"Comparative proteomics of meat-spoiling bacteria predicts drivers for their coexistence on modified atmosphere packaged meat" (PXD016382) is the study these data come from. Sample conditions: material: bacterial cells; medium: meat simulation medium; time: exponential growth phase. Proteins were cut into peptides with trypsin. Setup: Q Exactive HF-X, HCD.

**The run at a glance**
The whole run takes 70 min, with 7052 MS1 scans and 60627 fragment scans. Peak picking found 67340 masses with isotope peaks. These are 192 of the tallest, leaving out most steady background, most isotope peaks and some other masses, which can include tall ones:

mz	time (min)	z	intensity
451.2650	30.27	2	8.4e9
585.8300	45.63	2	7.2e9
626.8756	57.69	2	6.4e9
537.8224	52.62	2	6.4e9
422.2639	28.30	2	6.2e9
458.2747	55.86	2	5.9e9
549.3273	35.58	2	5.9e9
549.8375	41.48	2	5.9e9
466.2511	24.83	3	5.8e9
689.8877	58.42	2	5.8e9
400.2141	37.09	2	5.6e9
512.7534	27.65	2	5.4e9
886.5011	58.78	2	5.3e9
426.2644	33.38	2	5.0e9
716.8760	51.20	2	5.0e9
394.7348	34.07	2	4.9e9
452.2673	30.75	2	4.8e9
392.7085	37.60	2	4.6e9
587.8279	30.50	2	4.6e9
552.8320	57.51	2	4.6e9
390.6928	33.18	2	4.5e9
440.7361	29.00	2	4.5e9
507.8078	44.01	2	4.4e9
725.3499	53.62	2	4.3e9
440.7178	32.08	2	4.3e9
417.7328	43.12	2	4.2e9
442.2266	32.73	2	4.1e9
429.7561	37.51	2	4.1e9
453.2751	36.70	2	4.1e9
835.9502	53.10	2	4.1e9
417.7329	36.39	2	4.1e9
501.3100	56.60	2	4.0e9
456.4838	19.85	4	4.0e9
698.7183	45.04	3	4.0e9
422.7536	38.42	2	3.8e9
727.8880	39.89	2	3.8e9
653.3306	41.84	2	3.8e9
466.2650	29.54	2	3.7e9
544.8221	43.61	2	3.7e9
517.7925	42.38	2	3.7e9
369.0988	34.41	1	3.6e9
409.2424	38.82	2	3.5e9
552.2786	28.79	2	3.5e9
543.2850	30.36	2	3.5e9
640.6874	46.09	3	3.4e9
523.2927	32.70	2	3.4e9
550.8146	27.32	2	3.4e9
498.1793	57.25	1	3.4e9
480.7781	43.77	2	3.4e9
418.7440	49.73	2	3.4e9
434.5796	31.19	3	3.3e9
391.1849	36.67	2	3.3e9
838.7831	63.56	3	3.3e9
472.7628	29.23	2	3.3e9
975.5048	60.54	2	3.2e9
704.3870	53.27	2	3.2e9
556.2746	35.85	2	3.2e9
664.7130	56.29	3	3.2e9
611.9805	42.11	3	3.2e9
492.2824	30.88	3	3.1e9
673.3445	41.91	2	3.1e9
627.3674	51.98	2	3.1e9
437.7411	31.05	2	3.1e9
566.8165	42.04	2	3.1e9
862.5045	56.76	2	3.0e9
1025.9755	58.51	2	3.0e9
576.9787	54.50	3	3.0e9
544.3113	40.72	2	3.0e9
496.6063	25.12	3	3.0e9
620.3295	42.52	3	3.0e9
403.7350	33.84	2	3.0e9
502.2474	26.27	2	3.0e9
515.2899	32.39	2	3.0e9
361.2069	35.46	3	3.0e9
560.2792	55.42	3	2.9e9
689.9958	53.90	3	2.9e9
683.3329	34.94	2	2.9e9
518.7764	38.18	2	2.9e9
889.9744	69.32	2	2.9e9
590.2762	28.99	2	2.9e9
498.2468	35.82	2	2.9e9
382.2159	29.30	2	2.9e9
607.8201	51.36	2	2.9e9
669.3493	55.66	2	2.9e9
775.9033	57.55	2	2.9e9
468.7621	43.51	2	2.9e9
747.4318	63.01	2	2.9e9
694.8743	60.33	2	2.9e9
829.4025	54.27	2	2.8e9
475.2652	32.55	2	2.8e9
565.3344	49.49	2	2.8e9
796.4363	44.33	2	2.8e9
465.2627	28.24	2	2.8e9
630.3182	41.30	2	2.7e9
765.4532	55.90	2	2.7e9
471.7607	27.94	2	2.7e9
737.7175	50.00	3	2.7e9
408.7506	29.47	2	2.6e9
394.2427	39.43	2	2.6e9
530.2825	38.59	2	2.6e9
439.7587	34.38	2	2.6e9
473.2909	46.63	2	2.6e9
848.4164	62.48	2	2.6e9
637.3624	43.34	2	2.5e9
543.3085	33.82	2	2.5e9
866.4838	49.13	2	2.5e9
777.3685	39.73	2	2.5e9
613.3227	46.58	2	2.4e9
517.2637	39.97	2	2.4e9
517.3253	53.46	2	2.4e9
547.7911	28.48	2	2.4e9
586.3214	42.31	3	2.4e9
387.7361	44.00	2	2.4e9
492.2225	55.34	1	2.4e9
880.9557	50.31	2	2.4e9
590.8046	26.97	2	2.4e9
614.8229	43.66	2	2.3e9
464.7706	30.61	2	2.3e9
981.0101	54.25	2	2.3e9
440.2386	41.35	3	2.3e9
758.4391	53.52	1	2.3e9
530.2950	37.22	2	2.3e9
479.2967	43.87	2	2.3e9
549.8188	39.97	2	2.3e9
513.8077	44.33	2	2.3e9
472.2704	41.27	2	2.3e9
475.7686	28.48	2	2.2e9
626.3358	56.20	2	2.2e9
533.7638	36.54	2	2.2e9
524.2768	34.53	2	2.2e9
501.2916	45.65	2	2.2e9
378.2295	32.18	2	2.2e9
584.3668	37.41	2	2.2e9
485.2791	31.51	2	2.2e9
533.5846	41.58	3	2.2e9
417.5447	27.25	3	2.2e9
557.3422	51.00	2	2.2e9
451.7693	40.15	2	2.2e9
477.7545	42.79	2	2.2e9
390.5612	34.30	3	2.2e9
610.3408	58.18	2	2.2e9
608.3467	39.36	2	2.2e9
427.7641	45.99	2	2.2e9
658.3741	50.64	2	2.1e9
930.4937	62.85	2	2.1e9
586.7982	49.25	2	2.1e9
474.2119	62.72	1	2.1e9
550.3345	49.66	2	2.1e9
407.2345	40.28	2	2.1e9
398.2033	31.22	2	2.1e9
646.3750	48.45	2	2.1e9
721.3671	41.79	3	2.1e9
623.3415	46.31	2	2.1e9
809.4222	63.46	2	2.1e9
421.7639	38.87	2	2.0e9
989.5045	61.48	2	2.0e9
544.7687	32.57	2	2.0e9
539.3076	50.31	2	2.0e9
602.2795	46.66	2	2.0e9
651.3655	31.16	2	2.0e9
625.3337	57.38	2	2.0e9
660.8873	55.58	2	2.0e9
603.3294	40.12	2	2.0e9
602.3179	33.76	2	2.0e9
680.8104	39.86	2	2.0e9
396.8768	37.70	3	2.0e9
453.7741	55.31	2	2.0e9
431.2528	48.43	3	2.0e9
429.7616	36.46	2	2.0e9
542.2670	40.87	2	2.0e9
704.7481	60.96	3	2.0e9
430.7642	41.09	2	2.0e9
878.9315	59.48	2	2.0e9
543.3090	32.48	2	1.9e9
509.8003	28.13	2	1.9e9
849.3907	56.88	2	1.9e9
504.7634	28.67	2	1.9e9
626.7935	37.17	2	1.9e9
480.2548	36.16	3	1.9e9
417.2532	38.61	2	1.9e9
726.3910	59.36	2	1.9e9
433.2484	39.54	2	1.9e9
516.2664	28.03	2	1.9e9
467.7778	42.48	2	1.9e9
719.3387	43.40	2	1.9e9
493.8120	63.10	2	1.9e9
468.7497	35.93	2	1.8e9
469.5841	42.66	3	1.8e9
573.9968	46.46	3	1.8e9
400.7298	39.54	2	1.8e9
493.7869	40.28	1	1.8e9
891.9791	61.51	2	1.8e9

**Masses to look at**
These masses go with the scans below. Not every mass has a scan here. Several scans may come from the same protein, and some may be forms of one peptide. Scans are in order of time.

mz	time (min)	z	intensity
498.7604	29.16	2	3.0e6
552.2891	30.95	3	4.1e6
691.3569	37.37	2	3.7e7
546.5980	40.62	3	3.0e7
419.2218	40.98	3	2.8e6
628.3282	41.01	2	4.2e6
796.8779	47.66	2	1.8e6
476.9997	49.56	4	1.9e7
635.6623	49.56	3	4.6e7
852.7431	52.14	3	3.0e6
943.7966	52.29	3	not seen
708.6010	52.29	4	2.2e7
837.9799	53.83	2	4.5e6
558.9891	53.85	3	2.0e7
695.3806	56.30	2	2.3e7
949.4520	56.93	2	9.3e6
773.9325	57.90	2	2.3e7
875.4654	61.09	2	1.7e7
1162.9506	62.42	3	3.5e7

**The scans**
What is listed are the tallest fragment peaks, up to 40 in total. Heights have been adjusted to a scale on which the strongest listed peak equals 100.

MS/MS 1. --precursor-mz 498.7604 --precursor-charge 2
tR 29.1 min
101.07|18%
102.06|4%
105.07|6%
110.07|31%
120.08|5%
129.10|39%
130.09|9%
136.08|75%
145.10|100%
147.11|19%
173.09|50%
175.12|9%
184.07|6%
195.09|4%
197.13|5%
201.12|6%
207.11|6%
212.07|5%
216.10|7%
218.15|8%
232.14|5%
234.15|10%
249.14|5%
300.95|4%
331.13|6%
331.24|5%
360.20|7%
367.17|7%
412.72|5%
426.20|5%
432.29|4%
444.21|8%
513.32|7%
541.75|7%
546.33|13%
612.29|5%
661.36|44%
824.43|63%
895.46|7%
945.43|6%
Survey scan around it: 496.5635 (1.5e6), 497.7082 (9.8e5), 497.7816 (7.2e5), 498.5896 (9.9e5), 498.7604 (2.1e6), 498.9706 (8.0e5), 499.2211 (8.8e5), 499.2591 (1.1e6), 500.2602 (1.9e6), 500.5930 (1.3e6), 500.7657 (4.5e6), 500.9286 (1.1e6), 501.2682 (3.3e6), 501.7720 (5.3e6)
Ion assignments:
147.11  y1
218.15  y2
331.24  y3
432.29  y4
546.33  y5
661.36  y6
824.43  y7
412.72  y7²⁺
895.46  y8
173.09  b2
129.10  y1-H2O
130.09  y1-NH3
201.12  y2-NH3
145.10  a2
216.10  internal NT
331.13  internal N(deam)NT
136.08  imm. Y
ID: TAYN(deam)NTLAK
Probability correct: 98%
Other possibilities: n/a
Protein: Nitroreductase family protein (KII88_07520, A0AB35G0W0)

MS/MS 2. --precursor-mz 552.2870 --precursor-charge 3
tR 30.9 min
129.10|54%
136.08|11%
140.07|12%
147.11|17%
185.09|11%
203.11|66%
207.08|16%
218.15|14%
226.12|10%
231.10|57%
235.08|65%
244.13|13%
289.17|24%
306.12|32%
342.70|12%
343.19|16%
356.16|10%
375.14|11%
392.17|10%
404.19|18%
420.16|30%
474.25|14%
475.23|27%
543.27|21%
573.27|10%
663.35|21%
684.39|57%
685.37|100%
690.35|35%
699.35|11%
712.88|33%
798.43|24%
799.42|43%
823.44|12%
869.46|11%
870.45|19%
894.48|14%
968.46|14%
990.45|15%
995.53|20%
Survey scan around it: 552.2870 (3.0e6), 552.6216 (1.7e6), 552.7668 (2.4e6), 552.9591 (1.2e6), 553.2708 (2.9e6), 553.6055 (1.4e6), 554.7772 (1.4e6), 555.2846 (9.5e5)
Ion assignments:
147.11  y1
218.15  y2
823.44  y7
894.48  y8
995.53  y9
663.35  y12²⁺
712.88  y13²⁺
231.10  b2
129.10  y1-H2O
203.11  a2
136.08  imm. Y
ID: TEVSDKTAYNNTLAK
Probability correct: 99%
Other possibilities: n/a
Protein: Nitroreductase family protein (KII88_07520, A0AB35G0W0)

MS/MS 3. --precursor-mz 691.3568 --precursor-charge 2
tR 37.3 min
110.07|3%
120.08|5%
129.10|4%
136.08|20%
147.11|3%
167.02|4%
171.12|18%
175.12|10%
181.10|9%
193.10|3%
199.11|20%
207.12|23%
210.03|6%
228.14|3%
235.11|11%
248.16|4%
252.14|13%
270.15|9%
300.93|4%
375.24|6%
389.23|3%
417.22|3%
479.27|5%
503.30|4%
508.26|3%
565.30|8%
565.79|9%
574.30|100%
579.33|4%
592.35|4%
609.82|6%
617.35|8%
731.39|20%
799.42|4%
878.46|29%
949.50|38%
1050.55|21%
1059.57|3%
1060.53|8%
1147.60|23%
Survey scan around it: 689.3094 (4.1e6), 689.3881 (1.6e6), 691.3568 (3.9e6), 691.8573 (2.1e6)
Ion assignments:
175.12  y1
375.24  y3
503.30  y4
617.35  y5
731.39  y6
878.46  y7
949.50  y8
1050.55  y9
1147.60  y10
574.30  y10²⁺
609.82  y11²⁺
235.11  b2
565.30  y10-H2O²⁺
565.79  y10-NH3²⁺
207.12  a2
171.12  internal PT-CO
181.10  internal PT-H2O
199.11  internal PT
252.14  internal APT-H2O
270.15  internal APT
417.22  internal PTAF
120.08  imm. F
136.08  imm. Y
ID: YAPTAFNNQTVR
Probability correct: 99%
Other possibilities: n/a
Protein: Nitroreductase family protein (KII88_07520, A0AB35G0W0)

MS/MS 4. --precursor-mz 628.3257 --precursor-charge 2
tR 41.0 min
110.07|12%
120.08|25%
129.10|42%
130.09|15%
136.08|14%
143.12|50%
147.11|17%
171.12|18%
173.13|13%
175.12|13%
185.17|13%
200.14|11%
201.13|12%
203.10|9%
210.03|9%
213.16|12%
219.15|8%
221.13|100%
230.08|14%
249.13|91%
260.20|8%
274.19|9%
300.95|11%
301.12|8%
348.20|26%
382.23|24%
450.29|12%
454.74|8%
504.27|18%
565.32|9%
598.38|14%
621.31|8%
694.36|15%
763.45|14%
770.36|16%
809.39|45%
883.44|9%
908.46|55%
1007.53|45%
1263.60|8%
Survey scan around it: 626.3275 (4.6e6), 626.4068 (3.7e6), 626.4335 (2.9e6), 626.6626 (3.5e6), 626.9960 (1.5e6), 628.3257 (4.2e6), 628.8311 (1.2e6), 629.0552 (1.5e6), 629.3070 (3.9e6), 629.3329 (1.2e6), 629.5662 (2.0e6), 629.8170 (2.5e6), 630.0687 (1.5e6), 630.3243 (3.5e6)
Ion assignments:
147.11  y1
450.29  y3
565.32  y4
694.36  y5
809.39  y6
908.46  y7
454.74  y7²⁺
1007.53  y8
504.27  y8²⁺
249.13  b2
348.20  b3
129.10  y1-H2O
130.09  y1-NH3
221.13  a2
120.08  imm. F
ID: TFVVDEDRFK
Probability correct: 99%
Other possibilities: n/a
Protein: Nitroreductase family protein (KII88_07520, A0AB35G0W0)

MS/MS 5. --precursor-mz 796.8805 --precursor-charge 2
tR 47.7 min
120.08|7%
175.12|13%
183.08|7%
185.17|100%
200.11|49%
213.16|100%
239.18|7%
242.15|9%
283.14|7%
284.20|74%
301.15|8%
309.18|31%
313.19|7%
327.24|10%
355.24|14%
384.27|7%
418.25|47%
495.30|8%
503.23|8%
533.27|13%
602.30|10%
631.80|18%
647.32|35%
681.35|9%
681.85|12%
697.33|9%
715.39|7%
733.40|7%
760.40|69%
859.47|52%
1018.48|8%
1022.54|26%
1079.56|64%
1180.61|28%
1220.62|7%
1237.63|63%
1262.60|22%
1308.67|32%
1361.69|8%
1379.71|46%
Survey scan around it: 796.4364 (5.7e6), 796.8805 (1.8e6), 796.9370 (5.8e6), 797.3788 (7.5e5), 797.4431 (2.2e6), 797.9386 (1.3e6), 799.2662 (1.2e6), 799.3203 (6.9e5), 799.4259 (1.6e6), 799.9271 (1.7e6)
Ion assignments:
1018.48  y10
1262.60  y12
631.80  y12²⁺
697.33  y13²⁺
200.11  b2
183.08  b2-NH3
120.08  imm. F
ID: AQMPFGSIESPADDK
Probability correct: 60%
Other possibilities: n/a
Protein: Nitroreductase family protein (KII88_07520, A0AB35G0W0), if the peptide is right
Apparently also in the isolation window: IVAAGTGYVLNDGSVR, 2+, precursor 796.44. Ions: y1 175.12, b2 213.16, b3 284.20, b4 355.24, y4 418.25, y5 533.27, y6 647.32, b8 733.40, y7 760.40, y8 859.47, y9 1022.54, y10 1079.56, y11 1180.61, y12 1237.63, y13 1308.67, y14 1379.71

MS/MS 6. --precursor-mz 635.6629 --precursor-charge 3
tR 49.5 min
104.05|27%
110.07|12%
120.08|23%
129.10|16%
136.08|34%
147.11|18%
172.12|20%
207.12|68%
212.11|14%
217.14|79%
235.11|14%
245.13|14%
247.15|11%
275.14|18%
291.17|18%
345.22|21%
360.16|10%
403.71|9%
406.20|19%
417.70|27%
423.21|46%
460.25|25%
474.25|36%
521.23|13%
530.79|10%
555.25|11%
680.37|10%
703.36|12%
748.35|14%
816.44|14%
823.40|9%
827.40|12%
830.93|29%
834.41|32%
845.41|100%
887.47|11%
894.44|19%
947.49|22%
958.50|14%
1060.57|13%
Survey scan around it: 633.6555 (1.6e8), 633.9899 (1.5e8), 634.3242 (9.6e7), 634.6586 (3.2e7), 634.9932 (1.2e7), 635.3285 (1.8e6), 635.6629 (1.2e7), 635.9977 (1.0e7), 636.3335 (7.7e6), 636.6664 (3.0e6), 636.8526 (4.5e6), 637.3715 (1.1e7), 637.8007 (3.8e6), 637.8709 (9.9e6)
Ion assignments:
147.11  y1
291.17  y3
406.20  y4
521.23  y5
748.35  y7
845.41  y8
423.21  y8²⁺
958.50  y9
830.93  y15²⁺
887.47  y16²⁺
245.13  b2
360.16  b3
834.41  b7
417.70  b7²⁺
947.49  b8
474.25  b8²⁺
1060.57  b9
530.79  b9²⁺
129.10  y1-H2O
827.40  y8-H2O
217.14  a2
212.11  internal PN
555.25  internal PNIDD
104.05  imm. M
110.07  imm. H
ID: MIDLHSHLLPNIDDGSK
Probability correct: 99%
Other possibilities: n/a
Protein: Tyrosine-protein phosphatase (KIJ12_08770, A0A9Q3SWT8)

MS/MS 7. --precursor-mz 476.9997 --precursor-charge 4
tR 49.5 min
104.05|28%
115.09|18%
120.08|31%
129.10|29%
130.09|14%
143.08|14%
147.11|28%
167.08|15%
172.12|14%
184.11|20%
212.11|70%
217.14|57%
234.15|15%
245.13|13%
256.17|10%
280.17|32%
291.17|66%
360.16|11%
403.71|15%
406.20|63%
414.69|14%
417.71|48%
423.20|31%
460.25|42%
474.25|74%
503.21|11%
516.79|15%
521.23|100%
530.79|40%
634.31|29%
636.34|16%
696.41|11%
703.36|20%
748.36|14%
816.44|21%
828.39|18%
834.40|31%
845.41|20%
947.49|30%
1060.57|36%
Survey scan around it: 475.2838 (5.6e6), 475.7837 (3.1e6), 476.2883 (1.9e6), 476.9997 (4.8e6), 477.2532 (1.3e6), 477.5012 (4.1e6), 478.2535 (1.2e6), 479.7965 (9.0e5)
The same neutral mass as scan 6, in a different charge state and at about the same time. Recurring here: scan 6's b9²⁺, y1, y3, y4, y5, y7, y8 and y8²⁺.
Ion assignments:
147.11  y1
234.15  y2
291.17  y3
406.20  y4
521.23  y5
634.31  y6
748.36  y7
845.41  y8
423.20  y8²⁺
245.13  b2
360.16  b3
834.40  b7
417.71  b7²⁺
947.49  b8
474.25  b8²⁺
1060.57  b9
530.79  b9²⁺
636.34  b11²⁺
129.10  y1-H2O
130.09  y1-NH3
503.21  y5-H2O
828.39  y8-NH3
414.69  y8-NH3²⁺
217.14  a2
184.11  internal PN-CO
212.11  internal PN
104.05  imm. M
ID: MIDLHSHLLPNIDDGSK
Probability correct: 99%
Other possibilities: n/a
Protein: Tyrosine-protein phosphatase (KIJ12_08770, A0A9Q3SWT8)

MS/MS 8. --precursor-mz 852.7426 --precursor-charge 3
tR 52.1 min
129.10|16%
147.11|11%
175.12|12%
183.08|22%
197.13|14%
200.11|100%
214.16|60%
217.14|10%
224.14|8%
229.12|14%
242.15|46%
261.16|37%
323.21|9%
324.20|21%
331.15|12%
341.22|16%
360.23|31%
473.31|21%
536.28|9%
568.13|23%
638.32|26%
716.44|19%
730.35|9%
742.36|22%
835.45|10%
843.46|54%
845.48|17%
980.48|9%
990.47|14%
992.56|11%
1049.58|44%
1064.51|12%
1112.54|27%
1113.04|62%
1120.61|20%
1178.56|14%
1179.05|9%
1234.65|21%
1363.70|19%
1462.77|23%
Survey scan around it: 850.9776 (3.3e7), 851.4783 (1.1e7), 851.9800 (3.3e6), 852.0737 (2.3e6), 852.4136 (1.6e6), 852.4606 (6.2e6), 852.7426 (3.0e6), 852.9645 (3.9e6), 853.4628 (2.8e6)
Ion assignments:
175.12  y1
980.48  y8
990.47  y18²⁺
1112.54  y20²⁺
200.11  b2
331.15  b3
183.08  b2-NH3
1113.04  y20²⁺ iso1
ID: AQMPFGSIESPADDKTFVVDEDR isolated at M+2
Probability correct: 60%
Other possibilities: n/a
Protein: Nitroreductase family protein (KII88_07520, A0AB35G0W0), if the peptide is right

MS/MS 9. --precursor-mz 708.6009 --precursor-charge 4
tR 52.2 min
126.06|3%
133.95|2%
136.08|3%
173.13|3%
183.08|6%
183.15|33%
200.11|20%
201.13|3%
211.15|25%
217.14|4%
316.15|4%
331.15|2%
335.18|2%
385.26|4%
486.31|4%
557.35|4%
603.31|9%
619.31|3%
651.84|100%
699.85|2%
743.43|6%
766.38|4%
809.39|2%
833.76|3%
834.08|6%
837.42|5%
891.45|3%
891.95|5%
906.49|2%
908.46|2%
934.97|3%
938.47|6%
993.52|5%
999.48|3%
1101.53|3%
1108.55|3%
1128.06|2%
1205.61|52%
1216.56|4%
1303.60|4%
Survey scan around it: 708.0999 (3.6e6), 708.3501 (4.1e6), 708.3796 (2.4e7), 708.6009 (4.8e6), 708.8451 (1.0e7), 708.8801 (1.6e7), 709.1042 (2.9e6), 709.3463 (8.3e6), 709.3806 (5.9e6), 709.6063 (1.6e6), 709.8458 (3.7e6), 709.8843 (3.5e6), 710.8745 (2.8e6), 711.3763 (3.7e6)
Ion assignments:
809.39  y6
908.46  y7
891.45  y15²⁺
934.97  y16²⁺
999.48  y17²⁺
1128.06  y20²⁺
833.76  y22³⁺
200.11  b2
331.15  b3
217.14  y3-NH3²⁺
183.08  b2-NH3
891.95  y15²⁺ iso1
ID: AQMPFGSIESPADDKTFVVDEDRFK isolated at M+2
Probability correct: 90%
Other possibilities: n/a
Protein: Nitroreductase family protein (KII88_07520, A0AB35G0W0)

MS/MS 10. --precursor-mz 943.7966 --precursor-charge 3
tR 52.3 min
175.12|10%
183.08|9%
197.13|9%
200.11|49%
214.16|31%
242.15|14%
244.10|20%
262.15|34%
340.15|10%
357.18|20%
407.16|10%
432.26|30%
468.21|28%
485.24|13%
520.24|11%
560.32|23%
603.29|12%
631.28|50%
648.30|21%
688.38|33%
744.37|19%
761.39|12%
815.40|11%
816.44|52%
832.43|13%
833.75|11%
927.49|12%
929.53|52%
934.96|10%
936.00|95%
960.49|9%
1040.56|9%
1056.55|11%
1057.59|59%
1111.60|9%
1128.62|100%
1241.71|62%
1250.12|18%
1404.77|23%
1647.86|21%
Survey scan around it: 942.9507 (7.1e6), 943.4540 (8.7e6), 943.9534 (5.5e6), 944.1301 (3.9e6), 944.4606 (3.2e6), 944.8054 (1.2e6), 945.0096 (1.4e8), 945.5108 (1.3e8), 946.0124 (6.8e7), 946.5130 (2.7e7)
Ion assignments:
934.96  y16²⁺
1250.12  y22²⁺
200.11  b2
183.08  b2-NH3
ID: AQMPFGSIESPADDKTFVVDEDRFK
Probability correct: 60%
Other possibilities: n/a
Protein: Nitroreductase family protein (KII88_07520, A0AB35G0W0), if the peptide is right

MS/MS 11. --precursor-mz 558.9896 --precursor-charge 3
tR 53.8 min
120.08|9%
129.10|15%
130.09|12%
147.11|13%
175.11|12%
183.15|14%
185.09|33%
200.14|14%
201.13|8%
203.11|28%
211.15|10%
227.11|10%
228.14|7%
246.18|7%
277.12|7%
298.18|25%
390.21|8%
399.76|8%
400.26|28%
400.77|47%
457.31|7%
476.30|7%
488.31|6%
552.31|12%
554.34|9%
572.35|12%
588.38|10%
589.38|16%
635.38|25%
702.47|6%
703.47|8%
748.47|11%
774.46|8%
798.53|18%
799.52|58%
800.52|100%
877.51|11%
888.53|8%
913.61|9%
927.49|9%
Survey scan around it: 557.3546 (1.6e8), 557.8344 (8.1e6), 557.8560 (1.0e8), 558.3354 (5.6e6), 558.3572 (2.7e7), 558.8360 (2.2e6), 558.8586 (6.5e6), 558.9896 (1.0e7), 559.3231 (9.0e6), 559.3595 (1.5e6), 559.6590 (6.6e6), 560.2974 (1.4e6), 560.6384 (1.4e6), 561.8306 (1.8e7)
Ion assignments:
147.11  y1
246.18  y2
488.31  y4
635.38  y5
748.47  y6
877.51  y7
552.31  y9²⁺
572.35  b5
927.49  b8
129.10  y1-H2O
130.09  y1-NH3
554.34  b5-H2O
390.21  internal EIF
120.08  imm. F
ID: KITQTPEEIFEIVK
Probability correct: 99%
Other possibilities: n/a
Protein: Nitroreductase family protein (KII88_07520, A0AB35G0W0)

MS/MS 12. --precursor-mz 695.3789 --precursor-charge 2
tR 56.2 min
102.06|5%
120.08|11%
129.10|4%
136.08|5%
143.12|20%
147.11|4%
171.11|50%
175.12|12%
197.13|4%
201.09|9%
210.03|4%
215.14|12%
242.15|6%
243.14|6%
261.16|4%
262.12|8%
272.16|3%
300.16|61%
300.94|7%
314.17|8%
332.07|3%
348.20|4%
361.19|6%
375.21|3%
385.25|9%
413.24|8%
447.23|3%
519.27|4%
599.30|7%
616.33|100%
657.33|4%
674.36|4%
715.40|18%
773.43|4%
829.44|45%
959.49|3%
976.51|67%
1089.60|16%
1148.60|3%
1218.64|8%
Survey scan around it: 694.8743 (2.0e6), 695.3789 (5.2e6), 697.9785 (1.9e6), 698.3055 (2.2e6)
Ion assignments:
175.12  y1
519.27  y4
616.33  y5
715.40  y6
829.44  y7
976.51  y8
1089.60  y9
1218.64  y10
171.11  b2
300.16  b3
413.24  b4
674.36  b6
773.43  b7
599.30  y5-NH3
959.49  y8-NH3
657.33  b6-NH3
143.12  a2
272.16  a3
385.25  a4
197.13  internal VP
201.09  internal AE
215.14  internal EI-CO
243.14  internal EI
261.16  internal IF
262.12  internal FN
314.17  internal AEI
375.21  internal IFN
102.06  imm. E
120.08  imm. F
ID: VAEIFNVPSAWR isolated at M+1
Probability correct: 99%
Other possibilities: n/a
Protein: Nitroreductase family protein (KII88_07520, A0AB35G0W0)

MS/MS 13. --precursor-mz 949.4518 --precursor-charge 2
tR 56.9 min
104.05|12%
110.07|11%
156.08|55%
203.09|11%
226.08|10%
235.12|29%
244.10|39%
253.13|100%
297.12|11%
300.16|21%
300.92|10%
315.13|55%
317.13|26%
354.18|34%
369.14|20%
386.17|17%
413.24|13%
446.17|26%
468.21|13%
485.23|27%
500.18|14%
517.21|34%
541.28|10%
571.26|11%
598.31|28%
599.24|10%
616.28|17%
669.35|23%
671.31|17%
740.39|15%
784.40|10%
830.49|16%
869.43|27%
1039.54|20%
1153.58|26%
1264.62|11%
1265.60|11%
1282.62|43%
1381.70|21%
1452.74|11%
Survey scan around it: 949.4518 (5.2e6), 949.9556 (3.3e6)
Ion assignments:
156.08  y1
253.13  y2
354.18  y3
485.23  y4
598.31  y5
669.35  y6
740.39  y7
869.43  y8
1039.54  y10
1153.58  y11
1282.62  y12
1381.70  y13
1452.74  y14
203.09  b2
317.13  b3
446.17  b4
517.21  b5
616.28  b6
235.12  y2-H2O
1264.62  y12-H2O
1265.60  y12-NH3
500.18  b5-NH3
226.08  internal NE-H2O
244.10  internal NE
297.12  internal ANE-H2O
300.16  internal EAV
315.13  internal ANE
386.17  internal ANEA
104.05  imm. M
110.07  imm. H
ID: MANEAVENGIEAALMTPH
Probability correct: 99%
Other possibilities: n/a
Protein: Tyrosine-protein phosphatase (KIJ12_08770, A0A9Q3SWT8)

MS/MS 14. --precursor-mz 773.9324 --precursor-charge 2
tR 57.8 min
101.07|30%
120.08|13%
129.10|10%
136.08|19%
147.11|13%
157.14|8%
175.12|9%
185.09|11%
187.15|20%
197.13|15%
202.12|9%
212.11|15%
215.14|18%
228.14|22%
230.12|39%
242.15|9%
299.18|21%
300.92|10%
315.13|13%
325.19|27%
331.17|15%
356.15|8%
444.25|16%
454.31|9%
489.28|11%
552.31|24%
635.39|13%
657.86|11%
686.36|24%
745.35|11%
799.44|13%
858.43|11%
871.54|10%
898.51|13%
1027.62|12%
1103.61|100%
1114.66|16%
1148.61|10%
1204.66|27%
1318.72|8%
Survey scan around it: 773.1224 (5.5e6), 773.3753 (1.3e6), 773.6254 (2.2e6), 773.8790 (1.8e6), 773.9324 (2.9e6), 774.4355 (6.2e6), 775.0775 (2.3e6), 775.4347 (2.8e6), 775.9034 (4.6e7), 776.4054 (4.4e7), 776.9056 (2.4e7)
Relative to scan 11, the neutral mass is about 128.10 Da lighter. Recurring here: scan 11's y1, y5 and y9²⁺. Shifted by that mass: scan 11's b5 to 444.25 (b4 here).
Ion assignments:
147.11  y1
635.39  y5
1103.61  y9
552.31  y9²⁺
1204.66  y10
215.14  b2
444.25  b4
129.10  y1-H2O
657.86  y11-H2O²⁺
197.13  b2-H2O
325.19  b3-H2O
187.15  a2
202.12  internal TQ-CO
212.11  internal TQ-H2O
230.12  internal TQ
331.17  internal TQT
356.15  internal PEE
745.35  internal PEEIFE
101.07  imm. Q
120.08  imm. F
ID: ITQTPEEIFEIVK
Probability correct: 90%
Other possibilities: n/a
Protein: Nitroreductase family protein (KII88_07520, A0AB35G0W0)

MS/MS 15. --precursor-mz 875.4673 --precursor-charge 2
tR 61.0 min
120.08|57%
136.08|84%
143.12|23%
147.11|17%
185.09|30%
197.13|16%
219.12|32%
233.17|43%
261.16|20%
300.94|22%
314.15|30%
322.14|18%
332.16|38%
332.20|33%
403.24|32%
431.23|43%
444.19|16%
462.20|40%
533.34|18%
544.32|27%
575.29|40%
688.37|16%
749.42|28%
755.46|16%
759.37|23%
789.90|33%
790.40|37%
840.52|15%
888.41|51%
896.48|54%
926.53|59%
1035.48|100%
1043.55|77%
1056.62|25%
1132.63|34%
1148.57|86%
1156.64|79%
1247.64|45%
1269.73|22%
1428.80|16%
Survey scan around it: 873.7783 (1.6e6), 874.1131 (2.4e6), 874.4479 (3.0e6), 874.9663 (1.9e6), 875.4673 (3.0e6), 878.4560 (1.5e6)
Ion assignments:
147.11  y1
533.34  y5
749.42  y7
896.48  y8
1043.55  y9
1156.64  y10
1269.73  y11
322.14  b3
462.20  b5-H2O
575.29  b6-H2O
688.37  b7-H2O
120.08  imm. F
136.08  imm. Y
ID: TGYGTILFFTDTSVVK isolated at M+1
Probability correct: 99%
Other possibilities: n/a
Protein: Nitroreductase family protein (KII88_07520, A0AB35G0W0)

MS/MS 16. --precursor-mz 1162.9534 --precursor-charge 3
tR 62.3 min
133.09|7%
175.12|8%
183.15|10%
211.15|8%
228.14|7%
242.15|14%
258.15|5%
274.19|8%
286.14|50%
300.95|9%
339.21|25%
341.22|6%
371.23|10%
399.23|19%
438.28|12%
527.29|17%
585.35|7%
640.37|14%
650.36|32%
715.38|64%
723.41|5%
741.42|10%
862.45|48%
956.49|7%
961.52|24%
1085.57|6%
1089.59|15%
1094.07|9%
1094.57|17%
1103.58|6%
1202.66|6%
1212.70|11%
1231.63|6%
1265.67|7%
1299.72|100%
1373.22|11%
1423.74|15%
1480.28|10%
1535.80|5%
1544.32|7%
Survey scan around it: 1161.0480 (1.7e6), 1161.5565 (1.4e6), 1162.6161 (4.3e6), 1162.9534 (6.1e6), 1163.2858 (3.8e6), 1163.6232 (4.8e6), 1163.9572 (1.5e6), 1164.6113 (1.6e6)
Ion assignments:
175.12  y1
274.19  y2
715.38  y6
862.45  y7
961.52  y8
1089.59  y9
1202.66  y10
1299.72  y11
650.36  y11²⁺
1265.67  y21²⁺
1373.22  y23²⁺
1423.74  y24²⁺
1480.28  y25²⁺
1544.32  y26²⁺
286.14  b3
399.23  b4
527.29  b5
640.37  b6
741.42  b7
1103.58  b10
1094.07  b19²⁺
1535.80  y26-NH3²⁺
723.41  b7-H2O
1085.57  b10-H2O
258.15  a3
371.23  a4
183.15  internal IP-CO
211.15  internal IP
228.14  internal NI
242.15  internal IQ
339.21  internal PLQ
341.22  internal VIQ
438.28  internal NIPL
585.35  internal PLQVF
1094.57  b19²⁺ iso1
ID: ADVIQLTSQFQDQLDKENIPLQVFPSQEVR isolated at M+1
Probability correct: 99%
Other possibilities: n/a
Protein: Tyrosine-protein phosphatase (KIJ12_08770, A0A9Q3SWT8)

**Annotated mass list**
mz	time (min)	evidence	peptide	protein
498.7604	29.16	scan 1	TAYN(deam)NTLAK	Nitroreductase family protein (A0AB35G0W0)
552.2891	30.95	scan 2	TEVSDKTAYNNTLAK	Nitroreductase family protein (A0AB35G0W0)
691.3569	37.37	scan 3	YAPTAFNNQTVR	Nitroreductase family protein (A0AB35G0W0)
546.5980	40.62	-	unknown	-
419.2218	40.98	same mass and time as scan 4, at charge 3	TFVVDEDRFK	Nitroreductase family protein (A0AB35G0W0)
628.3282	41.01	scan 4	TFVVDEDRFK	Nitroreductase family protein (A0AB35G0W0)
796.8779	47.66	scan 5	AQMPFGSIESPADDK (uncertain)	Nitroreductase family protein (A0AB35G0W0), if the peptide is right
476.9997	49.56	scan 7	MIDLHSHLLPNIDDGSK	Tyrosine-protein phosphatase (A0A9Q3SWT8)
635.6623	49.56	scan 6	MIDLHSHLLPNIDDGSK	Tyrosine-protein phosphatase (A0A9Q3SWT8)
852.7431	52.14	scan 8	AQMPFGSIESPADDKTFVVDEDR isolated at M+2 (uncertain)	Nitroreductase family protein (A0AB35G0W0), if the peptide is right
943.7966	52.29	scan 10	AQMPFGSIESPADDKTFVVDEDRFK (uncertain)	Nitroreductase family protein (A0AB35G0W0), if the peptide is right
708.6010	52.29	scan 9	AQMPFGSIESPADDKTFVVDEDRFK isolated at M+2	Nitroreductase family protein (A0AB35G0W0)
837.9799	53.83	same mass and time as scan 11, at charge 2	KITQTPEEIFEIVK	Nitroreductase family protein (A0AB35G0W0)
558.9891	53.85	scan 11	KITQTPEEIFEIVK	Nitroreductase family protein (A0AB35G0W0)
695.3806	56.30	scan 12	VAEIFNVPSAWR isolated at M+1	Nitroreductase family protein (A0AB35G0W0)
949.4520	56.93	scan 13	MANEAVENGIEAALMTPH	Tyrosine-protein phosphatase (A0A9Q3SWT8)
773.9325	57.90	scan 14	ITQTPEEIFEIVK	Nitroreductase family protein (A0AB35G0W0)
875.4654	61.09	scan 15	TGYGTILFFTDTSVVK isolated at M+1	Nitroreductase family protein (A0AB35G0W0)
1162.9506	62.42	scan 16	ADVIQLTSQFQDQLDKENIPLQVFPSQEVR isolated at M+1	Tyrosine-protein phosphatase (A0A9Q3SWT8)

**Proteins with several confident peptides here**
- Scans 1, 2, 3, 4, 9, 11, 12, 14 and 15: 9 peptides of Nitroreductase family protein (KII88_07520, A0AB35G0W0). These scans cover residues 19-32, 37-48, 70-84, 91-106, 158-169 and 172-196 of its 200 residues. Scans 5, 8 and 10 may belong here too.
- Scans 6, 7, 13 and 16: 3 peptides of Tyrosine-protein phosphatase (KIJ12_08770, A0A9Q3SWT8). These scans cover residues 1-17, 25-42 and 53-82 of its 255 residues.